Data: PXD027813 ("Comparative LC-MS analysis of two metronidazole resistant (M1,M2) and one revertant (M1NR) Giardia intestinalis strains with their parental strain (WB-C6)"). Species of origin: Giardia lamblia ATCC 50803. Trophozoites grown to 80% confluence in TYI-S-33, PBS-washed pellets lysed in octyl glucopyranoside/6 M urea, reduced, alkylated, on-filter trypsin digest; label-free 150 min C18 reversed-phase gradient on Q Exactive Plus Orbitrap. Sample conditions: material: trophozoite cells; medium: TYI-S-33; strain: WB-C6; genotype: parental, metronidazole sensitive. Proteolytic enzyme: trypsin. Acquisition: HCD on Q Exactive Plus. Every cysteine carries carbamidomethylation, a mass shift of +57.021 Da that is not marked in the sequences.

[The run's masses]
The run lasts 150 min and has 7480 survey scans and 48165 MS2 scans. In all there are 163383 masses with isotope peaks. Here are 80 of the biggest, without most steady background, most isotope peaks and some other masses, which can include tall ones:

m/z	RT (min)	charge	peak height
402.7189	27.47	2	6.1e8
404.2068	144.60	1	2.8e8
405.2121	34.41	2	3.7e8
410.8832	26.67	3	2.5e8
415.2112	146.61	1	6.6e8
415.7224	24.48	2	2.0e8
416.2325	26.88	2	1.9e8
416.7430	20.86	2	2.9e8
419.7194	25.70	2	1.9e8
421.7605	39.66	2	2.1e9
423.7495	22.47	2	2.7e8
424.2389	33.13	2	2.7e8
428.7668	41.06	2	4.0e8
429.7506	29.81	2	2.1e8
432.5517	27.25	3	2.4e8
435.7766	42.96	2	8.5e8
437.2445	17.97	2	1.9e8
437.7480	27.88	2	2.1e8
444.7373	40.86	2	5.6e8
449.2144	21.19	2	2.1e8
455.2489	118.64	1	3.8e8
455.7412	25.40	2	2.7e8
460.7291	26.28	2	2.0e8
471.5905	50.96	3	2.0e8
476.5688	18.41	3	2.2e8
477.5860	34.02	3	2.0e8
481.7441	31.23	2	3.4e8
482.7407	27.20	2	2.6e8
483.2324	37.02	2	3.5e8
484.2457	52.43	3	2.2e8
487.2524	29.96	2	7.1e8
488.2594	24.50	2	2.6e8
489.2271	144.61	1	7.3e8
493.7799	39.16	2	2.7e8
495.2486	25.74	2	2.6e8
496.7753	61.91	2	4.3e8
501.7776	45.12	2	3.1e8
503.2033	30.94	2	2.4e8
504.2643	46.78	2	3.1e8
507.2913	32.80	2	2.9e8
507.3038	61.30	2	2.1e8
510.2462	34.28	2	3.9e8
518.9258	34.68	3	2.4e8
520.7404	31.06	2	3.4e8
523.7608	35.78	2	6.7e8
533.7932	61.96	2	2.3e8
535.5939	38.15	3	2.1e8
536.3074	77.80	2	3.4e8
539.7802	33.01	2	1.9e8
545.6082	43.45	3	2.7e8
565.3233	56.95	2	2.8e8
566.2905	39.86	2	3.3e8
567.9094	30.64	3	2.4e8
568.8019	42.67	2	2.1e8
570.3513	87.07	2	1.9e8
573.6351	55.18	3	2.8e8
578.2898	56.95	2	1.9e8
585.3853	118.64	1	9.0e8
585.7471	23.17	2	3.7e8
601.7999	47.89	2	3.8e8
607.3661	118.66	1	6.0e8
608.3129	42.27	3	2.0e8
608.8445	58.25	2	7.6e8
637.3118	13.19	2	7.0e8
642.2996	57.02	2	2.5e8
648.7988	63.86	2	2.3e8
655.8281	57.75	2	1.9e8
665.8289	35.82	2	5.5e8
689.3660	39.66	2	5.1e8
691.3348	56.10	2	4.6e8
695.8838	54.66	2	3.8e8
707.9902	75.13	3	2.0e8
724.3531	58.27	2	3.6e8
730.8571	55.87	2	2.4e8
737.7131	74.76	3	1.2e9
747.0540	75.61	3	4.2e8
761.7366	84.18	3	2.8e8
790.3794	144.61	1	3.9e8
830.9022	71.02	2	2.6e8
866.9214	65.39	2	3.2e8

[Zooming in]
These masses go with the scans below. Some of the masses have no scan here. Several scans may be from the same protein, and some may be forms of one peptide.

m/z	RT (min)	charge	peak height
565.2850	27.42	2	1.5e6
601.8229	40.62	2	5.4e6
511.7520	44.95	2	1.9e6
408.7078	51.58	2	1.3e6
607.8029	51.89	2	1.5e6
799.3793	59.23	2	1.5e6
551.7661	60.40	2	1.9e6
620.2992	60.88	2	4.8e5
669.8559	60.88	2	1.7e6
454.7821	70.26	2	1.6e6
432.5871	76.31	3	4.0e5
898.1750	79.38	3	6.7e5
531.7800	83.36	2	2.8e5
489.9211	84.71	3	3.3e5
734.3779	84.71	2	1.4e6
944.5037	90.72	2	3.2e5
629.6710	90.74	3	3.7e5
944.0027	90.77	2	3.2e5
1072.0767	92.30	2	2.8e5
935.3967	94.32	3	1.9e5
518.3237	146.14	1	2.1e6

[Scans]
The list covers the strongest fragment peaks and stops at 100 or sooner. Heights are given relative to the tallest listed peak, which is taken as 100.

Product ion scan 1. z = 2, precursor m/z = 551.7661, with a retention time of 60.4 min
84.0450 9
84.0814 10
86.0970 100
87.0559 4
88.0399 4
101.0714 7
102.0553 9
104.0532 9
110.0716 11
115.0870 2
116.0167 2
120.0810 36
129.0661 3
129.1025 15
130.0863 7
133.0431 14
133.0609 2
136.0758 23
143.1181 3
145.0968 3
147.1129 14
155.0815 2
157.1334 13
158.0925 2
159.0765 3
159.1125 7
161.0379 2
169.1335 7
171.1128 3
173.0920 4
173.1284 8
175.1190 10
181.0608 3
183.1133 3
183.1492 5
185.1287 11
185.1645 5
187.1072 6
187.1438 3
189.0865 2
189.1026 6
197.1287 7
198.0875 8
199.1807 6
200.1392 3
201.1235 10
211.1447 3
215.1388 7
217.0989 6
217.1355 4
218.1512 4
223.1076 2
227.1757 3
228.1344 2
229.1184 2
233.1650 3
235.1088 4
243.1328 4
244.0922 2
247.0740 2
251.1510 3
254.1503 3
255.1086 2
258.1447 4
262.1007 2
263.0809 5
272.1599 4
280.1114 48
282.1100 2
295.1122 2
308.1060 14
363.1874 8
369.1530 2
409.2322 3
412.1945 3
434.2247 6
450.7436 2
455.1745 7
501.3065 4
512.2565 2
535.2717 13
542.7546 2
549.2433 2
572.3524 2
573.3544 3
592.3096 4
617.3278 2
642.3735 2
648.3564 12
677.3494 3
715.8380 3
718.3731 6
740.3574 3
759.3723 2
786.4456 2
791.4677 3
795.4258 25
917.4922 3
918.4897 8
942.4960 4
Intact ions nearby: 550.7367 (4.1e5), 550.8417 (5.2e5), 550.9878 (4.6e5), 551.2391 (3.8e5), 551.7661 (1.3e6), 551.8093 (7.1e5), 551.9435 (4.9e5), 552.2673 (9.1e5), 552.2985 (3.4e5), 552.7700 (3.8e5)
Matches:
* CFFLTASEK - 99%
Source protein: Uncharacterized protein (GL50803_0017332, A0A644EYR3)
Matched peaks: 84.0450 Imm-E-H2O, 84.0814 Imm-K-NH3, 86.0970 Imm-L/I, 102.0553 Imm-E, 120.0810 Imm-F, 129.1025 y1-H2O, 130.0863 y1-NH3, 133.0431 a1, 145.0968 int TA-CO, 147.1129 y1, 155.0815 int TA-H2O, 159.0765 int AS, 173.0920 int TA, 187.1438 int LT-CO, 197.1287 int LT-H2O, 215.1388 int LT, 258.1447 y2-H2O, 280.1114 a2, 308.1060 b2, 363.1874 y3, 434.2247 y4, 455.1745 b3, 535.2717 y5, 542.7546 parent-H2O++, 648.3564 y6, 795.4258 y7, 942.4960 y8

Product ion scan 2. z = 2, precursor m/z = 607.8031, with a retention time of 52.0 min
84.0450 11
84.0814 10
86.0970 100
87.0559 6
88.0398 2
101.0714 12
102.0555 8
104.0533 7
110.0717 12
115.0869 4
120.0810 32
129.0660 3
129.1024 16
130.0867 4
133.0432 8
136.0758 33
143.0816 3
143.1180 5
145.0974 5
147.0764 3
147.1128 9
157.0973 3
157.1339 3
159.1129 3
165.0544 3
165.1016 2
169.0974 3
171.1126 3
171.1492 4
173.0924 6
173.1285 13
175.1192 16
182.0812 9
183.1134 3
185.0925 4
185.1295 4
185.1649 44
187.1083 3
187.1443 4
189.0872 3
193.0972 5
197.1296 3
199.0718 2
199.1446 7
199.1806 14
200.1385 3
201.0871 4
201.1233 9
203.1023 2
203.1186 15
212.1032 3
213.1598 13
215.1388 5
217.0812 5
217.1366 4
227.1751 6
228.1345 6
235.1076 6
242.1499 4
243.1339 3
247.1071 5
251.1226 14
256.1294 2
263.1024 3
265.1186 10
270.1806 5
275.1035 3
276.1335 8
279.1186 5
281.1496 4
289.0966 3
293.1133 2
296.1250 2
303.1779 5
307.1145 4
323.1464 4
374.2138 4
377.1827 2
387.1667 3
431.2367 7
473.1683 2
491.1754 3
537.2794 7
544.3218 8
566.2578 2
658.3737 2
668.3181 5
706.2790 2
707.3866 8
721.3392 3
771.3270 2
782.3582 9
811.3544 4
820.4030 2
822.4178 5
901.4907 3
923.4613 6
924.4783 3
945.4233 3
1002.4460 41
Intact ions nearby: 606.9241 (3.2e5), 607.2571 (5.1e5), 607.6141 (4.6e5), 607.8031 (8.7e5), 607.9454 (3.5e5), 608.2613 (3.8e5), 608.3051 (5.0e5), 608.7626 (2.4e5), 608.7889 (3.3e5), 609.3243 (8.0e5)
Matches:
* VIGYNMYAQR - 99%
Source protein: Uncharacterized protein (GL50803_0017332, A0A644EYR3)
Matched peaks: 84.0450 Imm-Q-NH3, 86.0970 Imm-L/I, 87.0559 Imm-N, 101.0714 Imm-Q, 104.0533 Imm-M, 136.0758 Imm-Y, 175.1192 y1, 185.1649 a2, 213.1598 b2, 270.1806 b3, 303.1779 y2, 374.2138 y3, 537.2794 y4, 668.3181 y5, 782.3582 y6, 945.4233 y7, 1002.4460 y8

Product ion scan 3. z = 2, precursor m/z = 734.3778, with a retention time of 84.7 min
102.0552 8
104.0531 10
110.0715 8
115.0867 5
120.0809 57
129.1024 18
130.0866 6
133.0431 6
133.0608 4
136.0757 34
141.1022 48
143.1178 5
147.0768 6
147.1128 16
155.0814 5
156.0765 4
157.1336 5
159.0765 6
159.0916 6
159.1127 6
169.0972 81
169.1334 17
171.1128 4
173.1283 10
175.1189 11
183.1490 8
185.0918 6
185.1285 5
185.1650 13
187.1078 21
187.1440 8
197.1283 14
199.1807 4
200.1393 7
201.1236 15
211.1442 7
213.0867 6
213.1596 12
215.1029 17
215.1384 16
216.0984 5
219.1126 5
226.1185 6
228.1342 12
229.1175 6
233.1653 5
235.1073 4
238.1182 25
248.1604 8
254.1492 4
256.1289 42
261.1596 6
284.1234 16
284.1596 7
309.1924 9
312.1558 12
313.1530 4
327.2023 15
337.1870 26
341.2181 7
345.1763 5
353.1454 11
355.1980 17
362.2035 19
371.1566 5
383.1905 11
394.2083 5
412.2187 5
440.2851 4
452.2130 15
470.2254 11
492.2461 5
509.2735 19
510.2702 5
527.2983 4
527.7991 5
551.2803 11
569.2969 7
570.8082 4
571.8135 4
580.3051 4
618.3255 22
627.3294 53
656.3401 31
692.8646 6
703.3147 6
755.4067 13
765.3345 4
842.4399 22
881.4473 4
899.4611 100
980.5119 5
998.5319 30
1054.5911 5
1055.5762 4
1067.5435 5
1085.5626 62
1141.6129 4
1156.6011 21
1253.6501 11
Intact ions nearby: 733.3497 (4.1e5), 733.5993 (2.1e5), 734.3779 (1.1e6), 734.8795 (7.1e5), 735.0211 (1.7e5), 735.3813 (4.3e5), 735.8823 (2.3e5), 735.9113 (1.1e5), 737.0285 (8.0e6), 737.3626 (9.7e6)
Matches:
* VDPASVGSVFFNTK - 99%
Source protein: Uncharacterized protein (GL50803_0017332, A0A644EYR3)
Matched peaks: 120.0809 Imm-F, 129.1024 y1-H2O, 130.0866 y1-NH3, 141.1022 int PA-CO, 147.1128 y1, 159.0765 int AS, 169.0972 int PA, 185.0918 int DP-CO, 187.1078 a2, 213.0867 int DP, 215.1029 b2, 216.0984 int NT, 238.1182 int PAS-H2O, 248.1604 y2, 256.1289 int PAS, 284.1234 int DPA, 284.1596 a3, 312.1558 b3, 345.1763 y3-NH3, 355.1980 a4, 362.2035 y3, 371.1566 int DPAS, 383.1905 b4, 412.2187 int PASVG, 452.2130 b5-H2O, 470.2254 b5, 492.2461 y4-NH3, 509.2735 y4, 551.2803 b6-H2O, 569.2969 b6, 618.3255 y12-H2O++, 627.3294 y12++, 656.3401 y5, 755.4067 y6, 842.4399 y7, 881.4473 y8-H2O, 899.4611 y8, 980.5119 y9-H2O, 998.5319 y9, 1067.5435 y10-H2O, 1085.5626 y10, 1156.6011 y11, 1253.6501 y12

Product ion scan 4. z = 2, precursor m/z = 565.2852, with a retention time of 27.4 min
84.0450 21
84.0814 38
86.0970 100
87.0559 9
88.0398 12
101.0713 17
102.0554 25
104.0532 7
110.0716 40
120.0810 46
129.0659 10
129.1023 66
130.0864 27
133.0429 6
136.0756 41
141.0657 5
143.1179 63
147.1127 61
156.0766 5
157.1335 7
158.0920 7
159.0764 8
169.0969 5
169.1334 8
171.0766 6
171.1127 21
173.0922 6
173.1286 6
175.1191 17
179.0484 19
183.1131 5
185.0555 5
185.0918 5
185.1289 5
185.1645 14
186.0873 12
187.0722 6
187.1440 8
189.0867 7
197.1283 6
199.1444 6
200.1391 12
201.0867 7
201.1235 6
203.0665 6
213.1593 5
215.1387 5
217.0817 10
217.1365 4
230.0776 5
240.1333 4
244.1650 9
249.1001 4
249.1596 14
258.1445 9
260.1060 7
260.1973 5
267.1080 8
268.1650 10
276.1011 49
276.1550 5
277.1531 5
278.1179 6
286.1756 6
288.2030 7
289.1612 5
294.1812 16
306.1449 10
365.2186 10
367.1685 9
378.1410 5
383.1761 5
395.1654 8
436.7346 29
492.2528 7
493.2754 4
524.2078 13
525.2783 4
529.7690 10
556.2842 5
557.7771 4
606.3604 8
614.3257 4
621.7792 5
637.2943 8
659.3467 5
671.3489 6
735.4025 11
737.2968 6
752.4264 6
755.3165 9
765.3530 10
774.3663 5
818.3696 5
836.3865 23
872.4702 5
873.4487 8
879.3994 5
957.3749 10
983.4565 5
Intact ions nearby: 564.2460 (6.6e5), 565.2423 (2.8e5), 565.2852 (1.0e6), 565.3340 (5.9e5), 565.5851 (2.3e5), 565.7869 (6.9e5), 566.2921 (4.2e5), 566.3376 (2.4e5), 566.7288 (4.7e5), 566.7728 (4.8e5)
Matches:
* AGEHEIQAFK - 99%
Source protein: Uncharacterized protein (GL50803_0017332, A0A644EYR3)
Matched peaks: 84.0450 Imm-E-H2O, 84.0814 Imm-K-NH3, 86.0970 Imm-L/I, 101.0713 a2, 102.0554 Imm-E, 110.0716 Imm-H, 120.0810 Imm-F, 129.0659 b2, 129.1023 y1-H2O, 130.0864 y1-NH3, 147.1127 y1, 277.1531 y2-NH3, 294.1812 y2, 365.2186 y3, 383.1761 b7++, 395.1654 b4, 436.7346 y7++, 492.2528 y8-H2O++, 493.2754 y4, 524.2078 b5, 529.7690 y9++, 556.2842 parent-H2O++, 606.3604 y5, 637.2943 b6, 735.4025 y6, 765.3530 b7, 836.3865 b8, 872.4702 y7, 983.4565 b9

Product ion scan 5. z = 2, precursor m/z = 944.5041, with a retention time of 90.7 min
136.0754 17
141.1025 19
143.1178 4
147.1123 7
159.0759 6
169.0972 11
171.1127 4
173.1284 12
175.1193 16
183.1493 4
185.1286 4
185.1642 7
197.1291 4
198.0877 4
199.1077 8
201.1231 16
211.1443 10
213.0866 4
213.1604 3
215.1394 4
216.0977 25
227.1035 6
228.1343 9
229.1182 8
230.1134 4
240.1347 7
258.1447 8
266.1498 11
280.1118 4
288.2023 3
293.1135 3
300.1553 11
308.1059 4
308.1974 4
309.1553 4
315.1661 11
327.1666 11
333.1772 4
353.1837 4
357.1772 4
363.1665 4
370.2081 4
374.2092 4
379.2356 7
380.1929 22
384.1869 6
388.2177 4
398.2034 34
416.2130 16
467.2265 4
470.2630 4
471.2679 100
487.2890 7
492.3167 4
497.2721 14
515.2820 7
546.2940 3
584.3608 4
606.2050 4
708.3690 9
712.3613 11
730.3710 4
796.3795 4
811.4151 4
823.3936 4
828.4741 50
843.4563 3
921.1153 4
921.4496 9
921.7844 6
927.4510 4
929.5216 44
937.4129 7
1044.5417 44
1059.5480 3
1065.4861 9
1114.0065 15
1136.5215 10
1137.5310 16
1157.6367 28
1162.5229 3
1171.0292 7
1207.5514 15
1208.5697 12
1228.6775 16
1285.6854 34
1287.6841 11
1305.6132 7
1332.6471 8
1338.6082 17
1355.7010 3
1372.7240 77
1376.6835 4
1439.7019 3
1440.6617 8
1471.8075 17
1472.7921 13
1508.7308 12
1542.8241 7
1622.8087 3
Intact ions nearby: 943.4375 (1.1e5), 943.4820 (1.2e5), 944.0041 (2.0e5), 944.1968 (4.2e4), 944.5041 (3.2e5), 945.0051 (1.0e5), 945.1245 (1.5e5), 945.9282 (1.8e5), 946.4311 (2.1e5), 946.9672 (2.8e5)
Matches:
* SLGSAVSGALDTPFIPAGAR selected as M+1 - 99%
Source protein: Uncharacterized protein (GL50803_0017332, A0A644EYR3)
Matched peaks: 141.1025 int PA-CO, 143.1178 int LG-CO, 159.0759 int SA, 169.0972 int PA, 171.1127 int LG, 173.1284 a2, 175.1193 y1, 183.1493 int IP-CO, 185.1286 int AL, 198.0877 int GSA-H2O, 199.1077 int TP, 201.1231 b2, 211.1443 int IP, 216.0977 int GSA, 229.1182 int LD, 240.1347 b3-H2O, 258.1447 b3, 300.1553 int ALD, 315.1661 int GSAV, 327.1666 b4-H2O, 357.1772 int GALD, 374.2092 y4, 388.2177 a5, 398.2034 b5-H2O, 416.2130 b5, 471.2679 y5, 487.2890 a6, 497.2721 b6-H2O, 515.2820 b6, 584.3608 y6, 712.3613 b9-H2O, 730.3710 b9, 828.4741 y8, 843.4563 b10, 929.5216 y9, 1044.5417 y10, 1059.5480 b12, 1157.6367 y11, 1228.6775 y12, 1285.6854 y13, 1355.7010 y14-NH3, 1372.7240 y14, 1471.8075 y15, 1542.8241 y16

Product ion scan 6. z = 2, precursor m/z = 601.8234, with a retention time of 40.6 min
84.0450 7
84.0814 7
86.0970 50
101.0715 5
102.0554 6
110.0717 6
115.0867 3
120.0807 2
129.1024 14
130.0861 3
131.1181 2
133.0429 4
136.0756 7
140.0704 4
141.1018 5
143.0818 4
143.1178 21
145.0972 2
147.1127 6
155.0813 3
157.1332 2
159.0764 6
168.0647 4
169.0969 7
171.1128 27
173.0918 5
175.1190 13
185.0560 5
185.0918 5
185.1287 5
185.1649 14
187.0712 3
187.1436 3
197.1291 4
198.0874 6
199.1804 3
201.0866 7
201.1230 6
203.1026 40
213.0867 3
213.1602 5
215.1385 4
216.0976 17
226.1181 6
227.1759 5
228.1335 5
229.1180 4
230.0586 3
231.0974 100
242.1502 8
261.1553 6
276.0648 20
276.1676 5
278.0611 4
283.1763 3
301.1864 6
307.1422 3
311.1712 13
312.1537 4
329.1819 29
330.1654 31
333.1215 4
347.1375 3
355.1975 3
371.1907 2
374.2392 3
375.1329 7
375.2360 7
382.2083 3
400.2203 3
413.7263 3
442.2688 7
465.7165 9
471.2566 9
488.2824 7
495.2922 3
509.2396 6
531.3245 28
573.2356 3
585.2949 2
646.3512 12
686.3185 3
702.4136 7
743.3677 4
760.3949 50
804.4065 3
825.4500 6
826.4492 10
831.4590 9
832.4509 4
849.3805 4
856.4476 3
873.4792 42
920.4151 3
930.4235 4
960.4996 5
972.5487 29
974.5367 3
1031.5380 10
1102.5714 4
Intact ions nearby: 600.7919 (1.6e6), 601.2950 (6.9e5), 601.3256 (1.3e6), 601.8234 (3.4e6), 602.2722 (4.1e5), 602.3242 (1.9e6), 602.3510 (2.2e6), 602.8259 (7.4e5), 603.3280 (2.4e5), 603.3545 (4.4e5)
Matches:
* TEVINDGVVTR - 99%
Source protein: Uncharacterized protein (GL50803_0017332, A0A644EYR3)
Matched peaks: 84.0450 Imm-E-H2O, 86.0970 Imm-L/I, 102.0554 Imm-E, 175.1190 y1, 185.1649 int VI-CO, 201.1230 int VT, 203.1026 a2, 213.0867 b2-H2O, 213.1602 int VI, 228.1335 int IN, 229.1180 int EV, 231.0974 b2, 276.1676 y2, 312.1537 b3-H2O, 330.1654 b3, 371.1907 int DGVV, 375.2360 y3, 531.3245 y5, 646.3512 y6, 743.3677 y7-NH3, 760.3949 y7, 856.4476 y8-NH3, 873.4792 y8, 972.5487 y9

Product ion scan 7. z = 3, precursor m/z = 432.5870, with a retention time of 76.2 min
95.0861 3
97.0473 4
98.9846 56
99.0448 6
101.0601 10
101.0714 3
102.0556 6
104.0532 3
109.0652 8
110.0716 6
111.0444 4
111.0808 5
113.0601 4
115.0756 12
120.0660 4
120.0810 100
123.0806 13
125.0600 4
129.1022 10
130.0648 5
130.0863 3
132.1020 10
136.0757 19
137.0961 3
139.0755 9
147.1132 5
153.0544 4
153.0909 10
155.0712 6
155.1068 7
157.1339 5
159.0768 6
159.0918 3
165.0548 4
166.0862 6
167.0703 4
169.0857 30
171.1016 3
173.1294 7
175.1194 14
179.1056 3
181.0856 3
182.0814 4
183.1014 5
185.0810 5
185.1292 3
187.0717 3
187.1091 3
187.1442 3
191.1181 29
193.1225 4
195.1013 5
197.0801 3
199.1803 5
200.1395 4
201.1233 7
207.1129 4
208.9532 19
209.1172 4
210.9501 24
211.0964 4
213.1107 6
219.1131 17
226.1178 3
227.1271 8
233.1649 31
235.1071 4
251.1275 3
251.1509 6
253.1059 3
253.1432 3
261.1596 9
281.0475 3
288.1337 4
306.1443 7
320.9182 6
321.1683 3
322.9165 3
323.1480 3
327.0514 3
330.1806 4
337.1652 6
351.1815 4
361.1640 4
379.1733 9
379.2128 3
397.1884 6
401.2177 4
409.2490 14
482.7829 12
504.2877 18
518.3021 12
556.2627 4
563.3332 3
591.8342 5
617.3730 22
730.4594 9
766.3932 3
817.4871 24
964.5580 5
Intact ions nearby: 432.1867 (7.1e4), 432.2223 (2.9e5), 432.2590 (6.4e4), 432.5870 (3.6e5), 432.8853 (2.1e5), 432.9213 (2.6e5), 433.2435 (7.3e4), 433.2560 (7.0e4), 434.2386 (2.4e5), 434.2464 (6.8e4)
Matches:
* LFAFSLLSNKR - 99%
Source protein: Uncharacterized protein (GL50803_0017332, A0A644EYR3)
Matched peaks: 120.0810 Imm-F, 175.1194 y1, 233.1649 a2, 261.1596 b2, 288.1337 int AFS-H2O, 306.1443 int AFS, 409.2490 y7++, 482.7829 y8++, 504.2877 y4, 518.3021 y9++, 591.8342 y10++, 617.3730 y5, 730.4594 y6, 817.4871 y7, 964.5580 y8

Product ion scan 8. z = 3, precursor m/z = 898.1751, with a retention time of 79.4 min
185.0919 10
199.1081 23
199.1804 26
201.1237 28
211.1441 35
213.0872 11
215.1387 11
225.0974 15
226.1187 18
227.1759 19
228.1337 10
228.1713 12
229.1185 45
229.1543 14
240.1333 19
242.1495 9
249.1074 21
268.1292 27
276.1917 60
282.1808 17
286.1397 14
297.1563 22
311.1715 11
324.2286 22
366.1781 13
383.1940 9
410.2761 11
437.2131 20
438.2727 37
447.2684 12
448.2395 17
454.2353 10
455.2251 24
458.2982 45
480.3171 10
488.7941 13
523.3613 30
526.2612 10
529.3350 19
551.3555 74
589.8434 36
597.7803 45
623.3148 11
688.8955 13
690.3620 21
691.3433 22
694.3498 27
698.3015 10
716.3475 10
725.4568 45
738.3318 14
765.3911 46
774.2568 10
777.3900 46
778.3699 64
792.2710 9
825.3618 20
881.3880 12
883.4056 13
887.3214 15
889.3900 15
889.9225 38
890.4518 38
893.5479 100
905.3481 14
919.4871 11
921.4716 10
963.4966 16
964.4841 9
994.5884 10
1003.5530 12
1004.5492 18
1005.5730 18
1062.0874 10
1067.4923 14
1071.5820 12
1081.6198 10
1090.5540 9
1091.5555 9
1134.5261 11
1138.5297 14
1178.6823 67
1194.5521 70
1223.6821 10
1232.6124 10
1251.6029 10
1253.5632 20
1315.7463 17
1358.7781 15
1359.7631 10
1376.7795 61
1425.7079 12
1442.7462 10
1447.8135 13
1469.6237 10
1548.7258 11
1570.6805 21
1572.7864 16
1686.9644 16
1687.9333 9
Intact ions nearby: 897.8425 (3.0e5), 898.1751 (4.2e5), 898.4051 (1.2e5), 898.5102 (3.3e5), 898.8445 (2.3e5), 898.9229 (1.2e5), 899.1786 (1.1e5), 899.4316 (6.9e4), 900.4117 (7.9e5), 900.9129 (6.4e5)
Matches:
* GVAPLIPGAASAPAAAPTPSTPAPVAPITK selected as M+1 - 90%
Source protein: Uncharacterized protein (GL50803_0017332, A0A644EYR3)
Matched peaks: 226.1187 int PGA, 228.1337 b3, 240.1333 int APA, 268.1292 int TPS-H2O, 282.1808 int APL, 286.1397 int TPS, 297.1563 int PGAA, 311.1715 int APAA, 324.2286 int PLI, 383.1940 int PTPS, 410.2761 a5, 438.2727 b5, 455.2251 int PGAASA, 458.2982 y4, 488.7941 y10-H2O++, 523.3613 a6, 529.3350 y5, 551.3555 b6, 589.8434 y12++, 688.8955 y14++, 725.4568 y7, 893.5479 y9, 994.5884 y10, 1005.5730 b12, 1062.0874 y24-H2O++, 1081.6198 y11, 1178.6823 y12, 1223.6821 y27-H2O++, 1315.7463 b16, 1358.7781 y14-H2O, 1359.7631 y14-NH3, 1376.7795 y14, 1447.8135 y15, 1686.9644 y18

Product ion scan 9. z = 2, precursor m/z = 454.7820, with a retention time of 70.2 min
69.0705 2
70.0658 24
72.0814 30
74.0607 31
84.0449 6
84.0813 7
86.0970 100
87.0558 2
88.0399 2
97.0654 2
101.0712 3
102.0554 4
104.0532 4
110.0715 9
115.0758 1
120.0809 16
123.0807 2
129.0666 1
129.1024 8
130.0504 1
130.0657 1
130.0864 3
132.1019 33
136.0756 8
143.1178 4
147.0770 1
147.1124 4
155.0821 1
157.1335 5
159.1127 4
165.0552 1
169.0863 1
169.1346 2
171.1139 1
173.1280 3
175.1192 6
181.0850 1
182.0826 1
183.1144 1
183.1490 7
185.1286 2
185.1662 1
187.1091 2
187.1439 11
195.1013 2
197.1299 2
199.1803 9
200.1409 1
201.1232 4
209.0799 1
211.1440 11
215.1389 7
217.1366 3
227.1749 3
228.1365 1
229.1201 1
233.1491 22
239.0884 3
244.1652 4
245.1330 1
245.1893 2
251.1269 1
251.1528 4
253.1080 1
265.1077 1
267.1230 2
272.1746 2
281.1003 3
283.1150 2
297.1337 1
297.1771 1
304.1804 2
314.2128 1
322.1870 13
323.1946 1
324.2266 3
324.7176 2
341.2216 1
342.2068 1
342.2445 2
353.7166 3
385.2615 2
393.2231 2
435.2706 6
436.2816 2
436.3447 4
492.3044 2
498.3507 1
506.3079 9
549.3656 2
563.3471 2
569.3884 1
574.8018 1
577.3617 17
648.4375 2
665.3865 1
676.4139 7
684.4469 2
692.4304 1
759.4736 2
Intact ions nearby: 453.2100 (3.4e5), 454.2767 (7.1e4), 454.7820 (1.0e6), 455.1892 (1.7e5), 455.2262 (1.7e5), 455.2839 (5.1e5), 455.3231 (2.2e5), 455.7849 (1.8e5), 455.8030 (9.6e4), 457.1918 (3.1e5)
Matches:
* AIHLAAVTL - 98%
Source protein: Uncharacterized protein (GL50803_0017332, A0A644EYR3)
Matched peaks: 72.0814 Imm-V, 74.0607 Imm-T, 86.0970 Imm-L/I, 110.0715 Imm-H, 132.1019 y1, 143.1178 int AV-CO, 157.1335 a2, 171.1139 int AV, 173.1280 int VT-CO, 183.1144 int VT-H2O, 185.1286 b2, 201.1232 int VT, 215.1389 y2-H2O, 233.1491 y2, 322.1870 b3, 353.7166 y7-H2O++, 393.2231 int HLAA, 435.2706 b4, 506.3079 b5, 676.4139 b7

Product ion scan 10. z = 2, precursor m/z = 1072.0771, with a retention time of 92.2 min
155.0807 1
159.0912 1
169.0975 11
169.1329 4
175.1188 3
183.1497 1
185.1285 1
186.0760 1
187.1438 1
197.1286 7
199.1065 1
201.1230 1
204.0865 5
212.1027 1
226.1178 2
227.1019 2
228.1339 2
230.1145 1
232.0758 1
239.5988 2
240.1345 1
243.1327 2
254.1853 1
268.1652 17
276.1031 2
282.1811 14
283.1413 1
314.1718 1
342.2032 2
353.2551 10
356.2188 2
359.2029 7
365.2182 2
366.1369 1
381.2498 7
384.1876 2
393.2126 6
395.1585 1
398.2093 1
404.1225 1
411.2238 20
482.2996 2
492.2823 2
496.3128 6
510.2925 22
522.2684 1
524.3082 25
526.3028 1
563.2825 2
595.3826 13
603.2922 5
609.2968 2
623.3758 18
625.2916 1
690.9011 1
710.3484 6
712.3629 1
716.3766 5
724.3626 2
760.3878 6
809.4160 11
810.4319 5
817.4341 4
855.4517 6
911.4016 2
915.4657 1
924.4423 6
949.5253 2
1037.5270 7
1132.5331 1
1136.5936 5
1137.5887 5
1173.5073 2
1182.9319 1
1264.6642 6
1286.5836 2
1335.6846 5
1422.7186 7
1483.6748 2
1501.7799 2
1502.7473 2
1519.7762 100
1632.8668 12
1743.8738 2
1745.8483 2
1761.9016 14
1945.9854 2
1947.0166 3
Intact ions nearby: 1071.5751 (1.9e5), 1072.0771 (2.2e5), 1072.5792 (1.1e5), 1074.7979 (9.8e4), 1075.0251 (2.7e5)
Matches:
* VPAIELPSAQVIDVTSYPSR selected as M+1 - 99%
Source protein: Uncharacterized protein (GL50803_0017332, A0A644EYR3)
Matched peaks: 169.0975 int PA, 169.1329 a2, 175.1188 y1, 185.1285 int AI, 197.1286 b2, 201.1230 int VT, 228.1339 int QV, 243.1327 int IE, 268.1652 b3, 282.1811 int PAI, 314.1718 int AIE, 353.2551 a4, 356.2188 int IEL, 359.2029 y3, 381.2498 b4, 384.1876 int PSAQ, 411.2238 int PAIE, 482.2996 a5, 492.2823 b5-H2O, 510.2925 b5, 522.2684 y4, 524.3082 int PAIEL, 595.3826 a6, 609.2968 y5, 623.3758 b6, 710.3484 y6, 760.3878 y14++, 809.4160 y7, 924.4423 y8, 1037.5270 y9, 1136.5936 y10, 1137.5887 y10 isotope, 1264.6642 y11, 1335.6846 y12, 1422.7186 y13, 1502.7473 y14-NH3, 1519.7762 y14, 1632.8668 y15, 1761.9016 y16

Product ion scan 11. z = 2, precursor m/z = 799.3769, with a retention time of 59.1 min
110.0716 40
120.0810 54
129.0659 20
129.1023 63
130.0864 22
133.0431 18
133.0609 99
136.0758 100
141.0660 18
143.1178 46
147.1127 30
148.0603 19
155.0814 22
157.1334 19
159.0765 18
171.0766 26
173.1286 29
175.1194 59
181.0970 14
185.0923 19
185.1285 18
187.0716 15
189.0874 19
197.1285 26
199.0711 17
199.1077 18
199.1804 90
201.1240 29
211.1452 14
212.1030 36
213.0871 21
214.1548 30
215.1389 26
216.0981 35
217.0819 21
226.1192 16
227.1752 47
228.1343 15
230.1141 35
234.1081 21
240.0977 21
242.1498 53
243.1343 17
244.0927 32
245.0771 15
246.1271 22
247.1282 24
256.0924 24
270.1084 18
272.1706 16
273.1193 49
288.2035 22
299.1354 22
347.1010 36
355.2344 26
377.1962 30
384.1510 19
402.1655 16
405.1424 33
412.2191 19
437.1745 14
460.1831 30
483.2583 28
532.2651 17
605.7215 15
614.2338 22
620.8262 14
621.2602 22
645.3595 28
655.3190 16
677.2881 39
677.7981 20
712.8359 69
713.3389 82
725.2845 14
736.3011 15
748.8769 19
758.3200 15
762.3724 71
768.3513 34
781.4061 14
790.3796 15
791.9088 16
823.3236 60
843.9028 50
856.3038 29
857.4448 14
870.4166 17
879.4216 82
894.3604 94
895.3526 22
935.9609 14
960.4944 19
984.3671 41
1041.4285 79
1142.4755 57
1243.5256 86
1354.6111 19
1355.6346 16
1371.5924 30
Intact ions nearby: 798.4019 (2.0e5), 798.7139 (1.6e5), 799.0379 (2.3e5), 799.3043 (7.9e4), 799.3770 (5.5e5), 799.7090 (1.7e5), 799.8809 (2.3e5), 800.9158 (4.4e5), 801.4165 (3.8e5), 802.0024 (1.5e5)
Matches:
* IIQTTFASDEDMAR - 99%
Source protein: Uncharacterized protein (GL50803_0017332, A0A644EYR3)
Matched peaks: 120.0810 Imm-F, 175.1194 y1, 199.1804 a2, 227.1752 b2, 355.2344 b3, 377.1962 y3, 621.2602 y5, 677.2881 y12-H2O++, 790.3796 parent-H2O++, 823.3236 y7, 894.3604 y8, 1041.4285 y9, 1142.4755 y10, 1243.5256 y11, 1371.5924 y12

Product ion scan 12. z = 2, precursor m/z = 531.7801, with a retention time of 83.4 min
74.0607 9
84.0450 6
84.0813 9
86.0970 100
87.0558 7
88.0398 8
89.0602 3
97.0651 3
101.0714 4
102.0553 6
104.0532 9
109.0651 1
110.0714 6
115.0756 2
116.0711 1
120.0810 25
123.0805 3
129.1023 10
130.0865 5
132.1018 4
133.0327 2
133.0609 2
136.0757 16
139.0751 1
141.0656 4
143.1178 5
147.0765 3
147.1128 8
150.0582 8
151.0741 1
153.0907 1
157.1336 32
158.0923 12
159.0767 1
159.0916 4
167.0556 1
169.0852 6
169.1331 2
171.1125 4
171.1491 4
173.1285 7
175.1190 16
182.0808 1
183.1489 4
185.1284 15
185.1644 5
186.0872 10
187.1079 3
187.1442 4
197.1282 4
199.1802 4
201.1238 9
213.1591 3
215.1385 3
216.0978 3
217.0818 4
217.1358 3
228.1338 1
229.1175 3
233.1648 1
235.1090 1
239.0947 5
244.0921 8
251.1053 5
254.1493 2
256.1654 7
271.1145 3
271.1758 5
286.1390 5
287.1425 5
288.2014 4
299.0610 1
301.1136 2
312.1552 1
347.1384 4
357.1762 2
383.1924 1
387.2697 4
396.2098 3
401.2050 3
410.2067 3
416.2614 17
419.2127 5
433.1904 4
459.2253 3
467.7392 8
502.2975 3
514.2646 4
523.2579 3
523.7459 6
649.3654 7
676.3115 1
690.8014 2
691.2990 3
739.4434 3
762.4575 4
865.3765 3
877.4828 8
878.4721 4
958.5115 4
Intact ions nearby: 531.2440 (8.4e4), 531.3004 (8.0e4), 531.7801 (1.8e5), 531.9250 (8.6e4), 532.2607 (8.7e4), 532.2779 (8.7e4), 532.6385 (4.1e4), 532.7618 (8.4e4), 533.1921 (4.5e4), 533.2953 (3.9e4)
Matches:
* NADLFDLVR - 65%
Source protein: Uncharacterized protein (GL50803_0017332, A0A644EYR3), if the peptide is right
Matched peaks: 86.0970 Imm-L/I, 87.0558 a1, 88.0398 Imm-D, 120.0810 Imm-F, 158.0923 a2, 175.1190 y1, 186.0872 b2, 301.1136 b3, 387.2697 y3, 502.2975 y4, 649.3654 y5, 762.4575 y6, 877.4828 y7

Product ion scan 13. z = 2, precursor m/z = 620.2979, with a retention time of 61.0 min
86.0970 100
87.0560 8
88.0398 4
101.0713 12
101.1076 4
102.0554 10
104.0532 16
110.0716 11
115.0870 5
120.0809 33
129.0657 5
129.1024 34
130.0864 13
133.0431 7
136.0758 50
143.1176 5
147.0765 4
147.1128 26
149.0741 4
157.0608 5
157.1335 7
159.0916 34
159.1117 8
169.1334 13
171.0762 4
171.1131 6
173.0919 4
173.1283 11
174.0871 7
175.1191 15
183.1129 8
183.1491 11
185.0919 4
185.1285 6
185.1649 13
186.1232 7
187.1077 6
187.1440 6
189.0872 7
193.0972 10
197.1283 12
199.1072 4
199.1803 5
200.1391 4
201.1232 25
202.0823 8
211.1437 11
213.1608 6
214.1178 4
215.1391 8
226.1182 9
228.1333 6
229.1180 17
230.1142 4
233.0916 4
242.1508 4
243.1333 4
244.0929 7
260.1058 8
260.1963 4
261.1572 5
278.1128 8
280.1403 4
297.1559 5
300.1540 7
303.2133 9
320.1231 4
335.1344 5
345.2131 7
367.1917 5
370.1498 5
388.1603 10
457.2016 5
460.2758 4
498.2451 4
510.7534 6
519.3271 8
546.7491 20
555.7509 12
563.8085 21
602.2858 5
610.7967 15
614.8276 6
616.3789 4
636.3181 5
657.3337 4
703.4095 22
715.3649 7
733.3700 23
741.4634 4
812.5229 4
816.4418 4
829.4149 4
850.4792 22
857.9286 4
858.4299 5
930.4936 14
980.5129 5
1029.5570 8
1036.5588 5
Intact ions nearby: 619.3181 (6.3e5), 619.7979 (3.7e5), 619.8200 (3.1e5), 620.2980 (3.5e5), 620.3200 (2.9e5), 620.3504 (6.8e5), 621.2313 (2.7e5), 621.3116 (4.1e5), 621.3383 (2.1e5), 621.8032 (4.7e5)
Matches:
* EVYNPPFNMK selected as M+1 - 55%
Source protein: Uncharacterized protein (GL50803_0017332, A0A644EYR3), if the peptide is right
Matched peaks: 87.0560 Imm-N, 101.1076 Imm-K, 102.0554 a1, 104.0532 Imm-M, 120.0809 Imm-F, 129.1024 y1-H2O, 130.0864 y1-NH3, 136.0758 Imm-Y, 147.1128 y1, 201.1232 a2, 229.1180 b2, 367.1917 y6++, 610.7967 parent-H2O++, 636.3181 y5, 733.3700 y6

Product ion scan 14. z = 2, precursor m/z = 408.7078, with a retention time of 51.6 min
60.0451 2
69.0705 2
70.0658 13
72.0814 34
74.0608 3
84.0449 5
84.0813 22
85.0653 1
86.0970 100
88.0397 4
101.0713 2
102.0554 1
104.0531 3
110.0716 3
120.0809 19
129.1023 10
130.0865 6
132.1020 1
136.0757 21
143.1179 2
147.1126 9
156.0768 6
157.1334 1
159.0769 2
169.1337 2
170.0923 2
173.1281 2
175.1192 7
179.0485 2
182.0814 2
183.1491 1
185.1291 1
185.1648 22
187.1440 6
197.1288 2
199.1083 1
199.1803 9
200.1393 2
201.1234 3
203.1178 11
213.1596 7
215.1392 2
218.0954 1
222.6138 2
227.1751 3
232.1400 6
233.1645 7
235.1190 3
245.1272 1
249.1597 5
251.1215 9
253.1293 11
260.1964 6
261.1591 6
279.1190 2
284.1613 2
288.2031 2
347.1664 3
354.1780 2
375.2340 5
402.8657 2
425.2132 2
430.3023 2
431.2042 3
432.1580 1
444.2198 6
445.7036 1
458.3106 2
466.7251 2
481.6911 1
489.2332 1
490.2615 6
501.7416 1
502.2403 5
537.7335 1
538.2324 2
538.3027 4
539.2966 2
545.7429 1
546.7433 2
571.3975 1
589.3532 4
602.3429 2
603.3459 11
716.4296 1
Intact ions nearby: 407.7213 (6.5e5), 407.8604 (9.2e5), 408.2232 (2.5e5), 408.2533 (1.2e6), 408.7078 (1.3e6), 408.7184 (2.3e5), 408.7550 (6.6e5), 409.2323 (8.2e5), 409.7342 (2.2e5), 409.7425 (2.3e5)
Matches:
* FMLATPH - 70%
Source protein: Uncharacterized protein (GL50803_0017332, A0A644EYR3), if the peptide is right
Matched peaks: 70.0658 Imm-P, 74.0608 Imm-T, 86.0970 Imm-L/I, 104.0531 Imm-M, 110.0716 Imm-H, 120.0809 Imm-F, 156.0768 y1, 235.1190 y2-H2O, 251.1215 a2, 253.1293 y2, 279.1190 b2, 354.1780 y3, 425.2132 y4, 538.3027 y5

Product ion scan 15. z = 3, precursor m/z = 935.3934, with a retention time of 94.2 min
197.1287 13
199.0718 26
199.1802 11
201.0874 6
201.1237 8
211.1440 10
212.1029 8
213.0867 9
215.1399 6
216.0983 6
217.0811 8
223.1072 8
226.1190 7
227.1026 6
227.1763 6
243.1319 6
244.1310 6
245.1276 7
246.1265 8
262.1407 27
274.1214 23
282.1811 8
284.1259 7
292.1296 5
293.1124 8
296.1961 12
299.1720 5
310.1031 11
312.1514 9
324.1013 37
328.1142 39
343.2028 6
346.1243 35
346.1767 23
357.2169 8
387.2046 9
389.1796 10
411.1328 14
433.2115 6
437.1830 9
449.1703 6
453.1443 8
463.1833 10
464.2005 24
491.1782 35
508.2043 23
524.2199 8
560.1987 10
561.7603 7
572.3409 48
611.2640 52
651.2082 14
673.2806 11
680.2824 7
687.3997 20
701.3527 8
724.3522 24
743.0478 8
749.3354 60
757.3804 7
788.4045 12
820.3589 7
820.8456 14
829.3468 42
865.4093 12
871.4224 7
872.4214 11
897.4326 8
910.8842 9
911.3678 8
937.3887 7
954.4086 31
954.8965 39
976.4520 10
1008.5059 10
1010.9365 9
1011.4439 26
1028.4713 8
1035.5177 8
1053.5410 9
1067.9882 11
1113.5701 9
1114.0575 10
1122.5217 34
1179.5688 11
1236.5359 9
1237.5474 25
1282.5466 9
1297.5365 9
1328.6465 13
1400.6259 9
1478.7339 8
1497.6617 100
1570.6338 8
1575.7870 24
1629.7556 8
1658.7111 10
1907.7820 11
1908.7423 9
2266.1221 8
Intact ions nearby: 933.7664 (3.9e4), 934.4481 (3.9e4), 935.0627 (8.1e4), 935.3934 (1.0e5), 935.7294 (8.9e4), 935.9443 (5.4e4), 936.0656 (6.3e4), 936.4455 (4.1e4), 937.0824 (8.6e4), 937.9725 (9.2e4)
Matches:
* ESEYCLISYCPYDNHFIFSDDK selected as M+2 - 99%
Source protein: Uncharacterized protein (GL50803_0017332, A0A644EYR3)
Matched peaks: 199.0718 b2-H2O, 199.1802 int LI-CO, 201.1237 int IS, 217.0811 b2, 227.1763 int LI, 244.1310 y2-H2O, 246.1265 int CL-CO, 262.1407 y2, 274.1214 int CL, 293.1124 int EY, 324.1013 int YC, 328.1142 b3-H2O, 346.1243 b3, 387.2046 int CLI, 411.1328 int SYC, 437.1830 int YCL, 453.1443 int EYC, 464.2005 y4, 491.1782 b4-H2O, 524.2199 int ISYC, 561.7603 y9++, 611.2640 y5, 651.2082 b5-H2O, 724.3522 y6, 749.3354 y12++, 820.3589 y13-H2O++, 820.8456 y13-NH3++, 829.3468 y13++, 871.4224 y7, 872.4214 y7 isotope, 910.8842 y14++, 954.4086 y15++, 1010.9365 y16++, 1011.4439 y16++ isotope, 1122.5217 y9, 1237.5474 y10, 1400.6259 y11, 1497.6617 y12, 1907.7820 y15

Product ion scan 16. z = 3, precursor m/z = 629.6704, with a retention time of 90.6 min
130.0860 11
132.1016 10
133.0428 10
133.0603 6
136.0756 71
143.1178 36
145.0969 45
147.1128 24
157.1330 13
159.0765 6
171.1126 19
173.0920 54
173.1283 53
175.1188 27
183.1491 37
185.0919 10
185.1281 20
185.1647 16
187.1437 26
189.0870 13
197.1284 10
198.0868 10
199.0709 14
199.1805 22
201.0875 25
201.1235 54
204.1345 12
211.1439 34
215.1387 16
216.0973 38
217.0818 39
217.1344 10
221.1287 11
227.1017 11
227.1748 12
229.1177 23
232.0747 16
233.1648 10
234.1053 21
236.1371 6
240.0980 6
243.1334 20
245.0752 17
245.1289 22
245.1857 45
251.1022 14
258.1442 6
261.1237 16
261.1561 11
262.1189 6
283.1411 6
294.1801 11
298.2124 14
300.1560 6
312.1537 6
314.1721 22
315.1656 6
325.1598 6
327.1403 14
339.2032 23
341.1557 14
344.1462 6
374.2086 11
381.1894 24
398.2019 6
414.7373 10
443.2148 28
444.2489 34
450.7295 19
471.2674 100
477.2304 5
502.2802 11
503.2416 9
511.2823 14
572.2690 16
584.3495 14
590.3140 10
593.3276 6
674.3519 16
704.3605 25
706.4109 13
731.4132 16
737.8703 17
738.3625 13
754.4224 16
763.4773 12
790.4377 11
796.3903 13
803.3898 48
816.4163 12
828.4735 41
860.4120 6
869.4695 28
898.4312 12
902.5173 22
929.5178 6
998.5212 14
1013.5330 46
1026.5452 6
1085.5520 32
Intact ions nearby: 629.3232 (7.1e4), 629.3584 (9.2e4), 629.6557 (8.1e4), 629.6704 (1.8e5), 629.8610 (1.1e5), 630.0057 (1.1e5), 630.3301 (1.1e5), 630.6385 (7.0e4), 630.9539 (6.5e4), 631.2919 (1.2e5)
Matches:
* SLGSAVSGALDTPFIPAGAR - 90%
Source protein: Uncharacterized protein (GL50803_0017332, A0A644EYR3)
Matched peaks: 173.1283 a2, 175.1188 y1, 201.1235 b2, 236.1371 y5++, 258.1442 b3, 374.2086 y4, 398.2019 b5-H2O, 414.7373 y8++, 471.2674 y5, 584.3495 y6, 731.4132 y7, 828.4735 y8, 929.5178 y9, 1026.5452 y10-H2O

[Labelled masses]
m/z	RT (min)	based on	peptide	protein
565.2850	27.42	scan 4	AGEHEIQAFK	Uncharacterized protein (A0A644EYR3)
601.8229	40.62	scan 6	TEVINDGVVTR	Uncharacterized protein (A0A644EYR3)
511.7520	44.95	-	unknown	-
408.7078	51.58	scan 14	FMLATPH (uncertain)	Uncharacterized protein (A0A644EYR3), if the peptide is right
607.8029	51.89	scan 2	VIGYNMYAQR	Uncharacterized protein (A0A644EYR3)
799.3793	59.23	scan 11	IIQTTFASDEDMAR	Uncharacterized protein (A0A644EYR3)
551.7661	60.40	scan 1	CFFLTASEK	Uncharacterized protein (A0A644EYR3)
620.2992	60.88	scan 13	EVYNPPFNMK selected as M+1 (uncertain)	Uncharacterized protein (A0A644EYR3), if the peptide is right
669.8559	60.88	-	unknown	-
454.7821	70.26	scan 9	AIHLAAVTL	Uncharacterized protein (A0A644EYR3)
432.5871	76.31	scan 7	LFAFSLLSNKR	Uncharacterized protein (A0A644EYR3)
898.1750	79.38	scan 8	GVAPLIPGAASAPAAAPTPSTPAPVAPITK selected as M+1	Uncharacterized protein (A0A644EYR3)
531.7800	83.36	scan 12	NADLFDLVR (uncertain)	Uncharacterized protein (A0A644EYR3), if the peptide is right
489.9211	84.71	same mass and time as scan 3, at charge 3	VDPASVGSVFFNTK	Uncharacterized protein (A0A644EYR3)
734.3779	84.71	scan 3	VDPASVGSVFFNTK	Uncharacterized protein (A0A644EYR3)
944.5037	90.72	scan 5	SLGSAVSGALDTPFIPAGAR selected as M+1	Uncharacterized protein (A0A644EYR3)
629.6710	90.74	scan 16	SLGSAVSGALDTPFIPAGAR	Uncharacterized protein (A0A644EYR3)
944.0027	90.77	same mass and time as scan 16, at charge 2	SLGSAVSGALDTPFIPAGAR	Uncharacterized protein (A0A644EYR3)
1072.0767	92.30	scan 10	VPAIELPSAQVIDVTSYPSR selected as M+1	Uncharacterized protein (A0A644EYR3)
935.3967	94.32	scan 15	ESEYCLISYCPYDNHFIFSDDK selected as M+2	Uncharacterized protein (A0A644EYR3)
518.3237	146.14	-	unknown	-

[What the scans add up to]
- Scans 1, 2, 3, 4, 5, 6, 7, 8, 9, 10, 11, 15 and 16: 12 peptides of Uncharacterized protein (GL50803_0017332, A0A644EYR3). These scans cover residues 39-49, 110-123, 200-221, 256-265, 370-389, 473-481, 630-670, 698-706, 777-790, 843-852 and 1147-1166 of its 1649 residues. Scans 12, 13 and 14 may belong here too.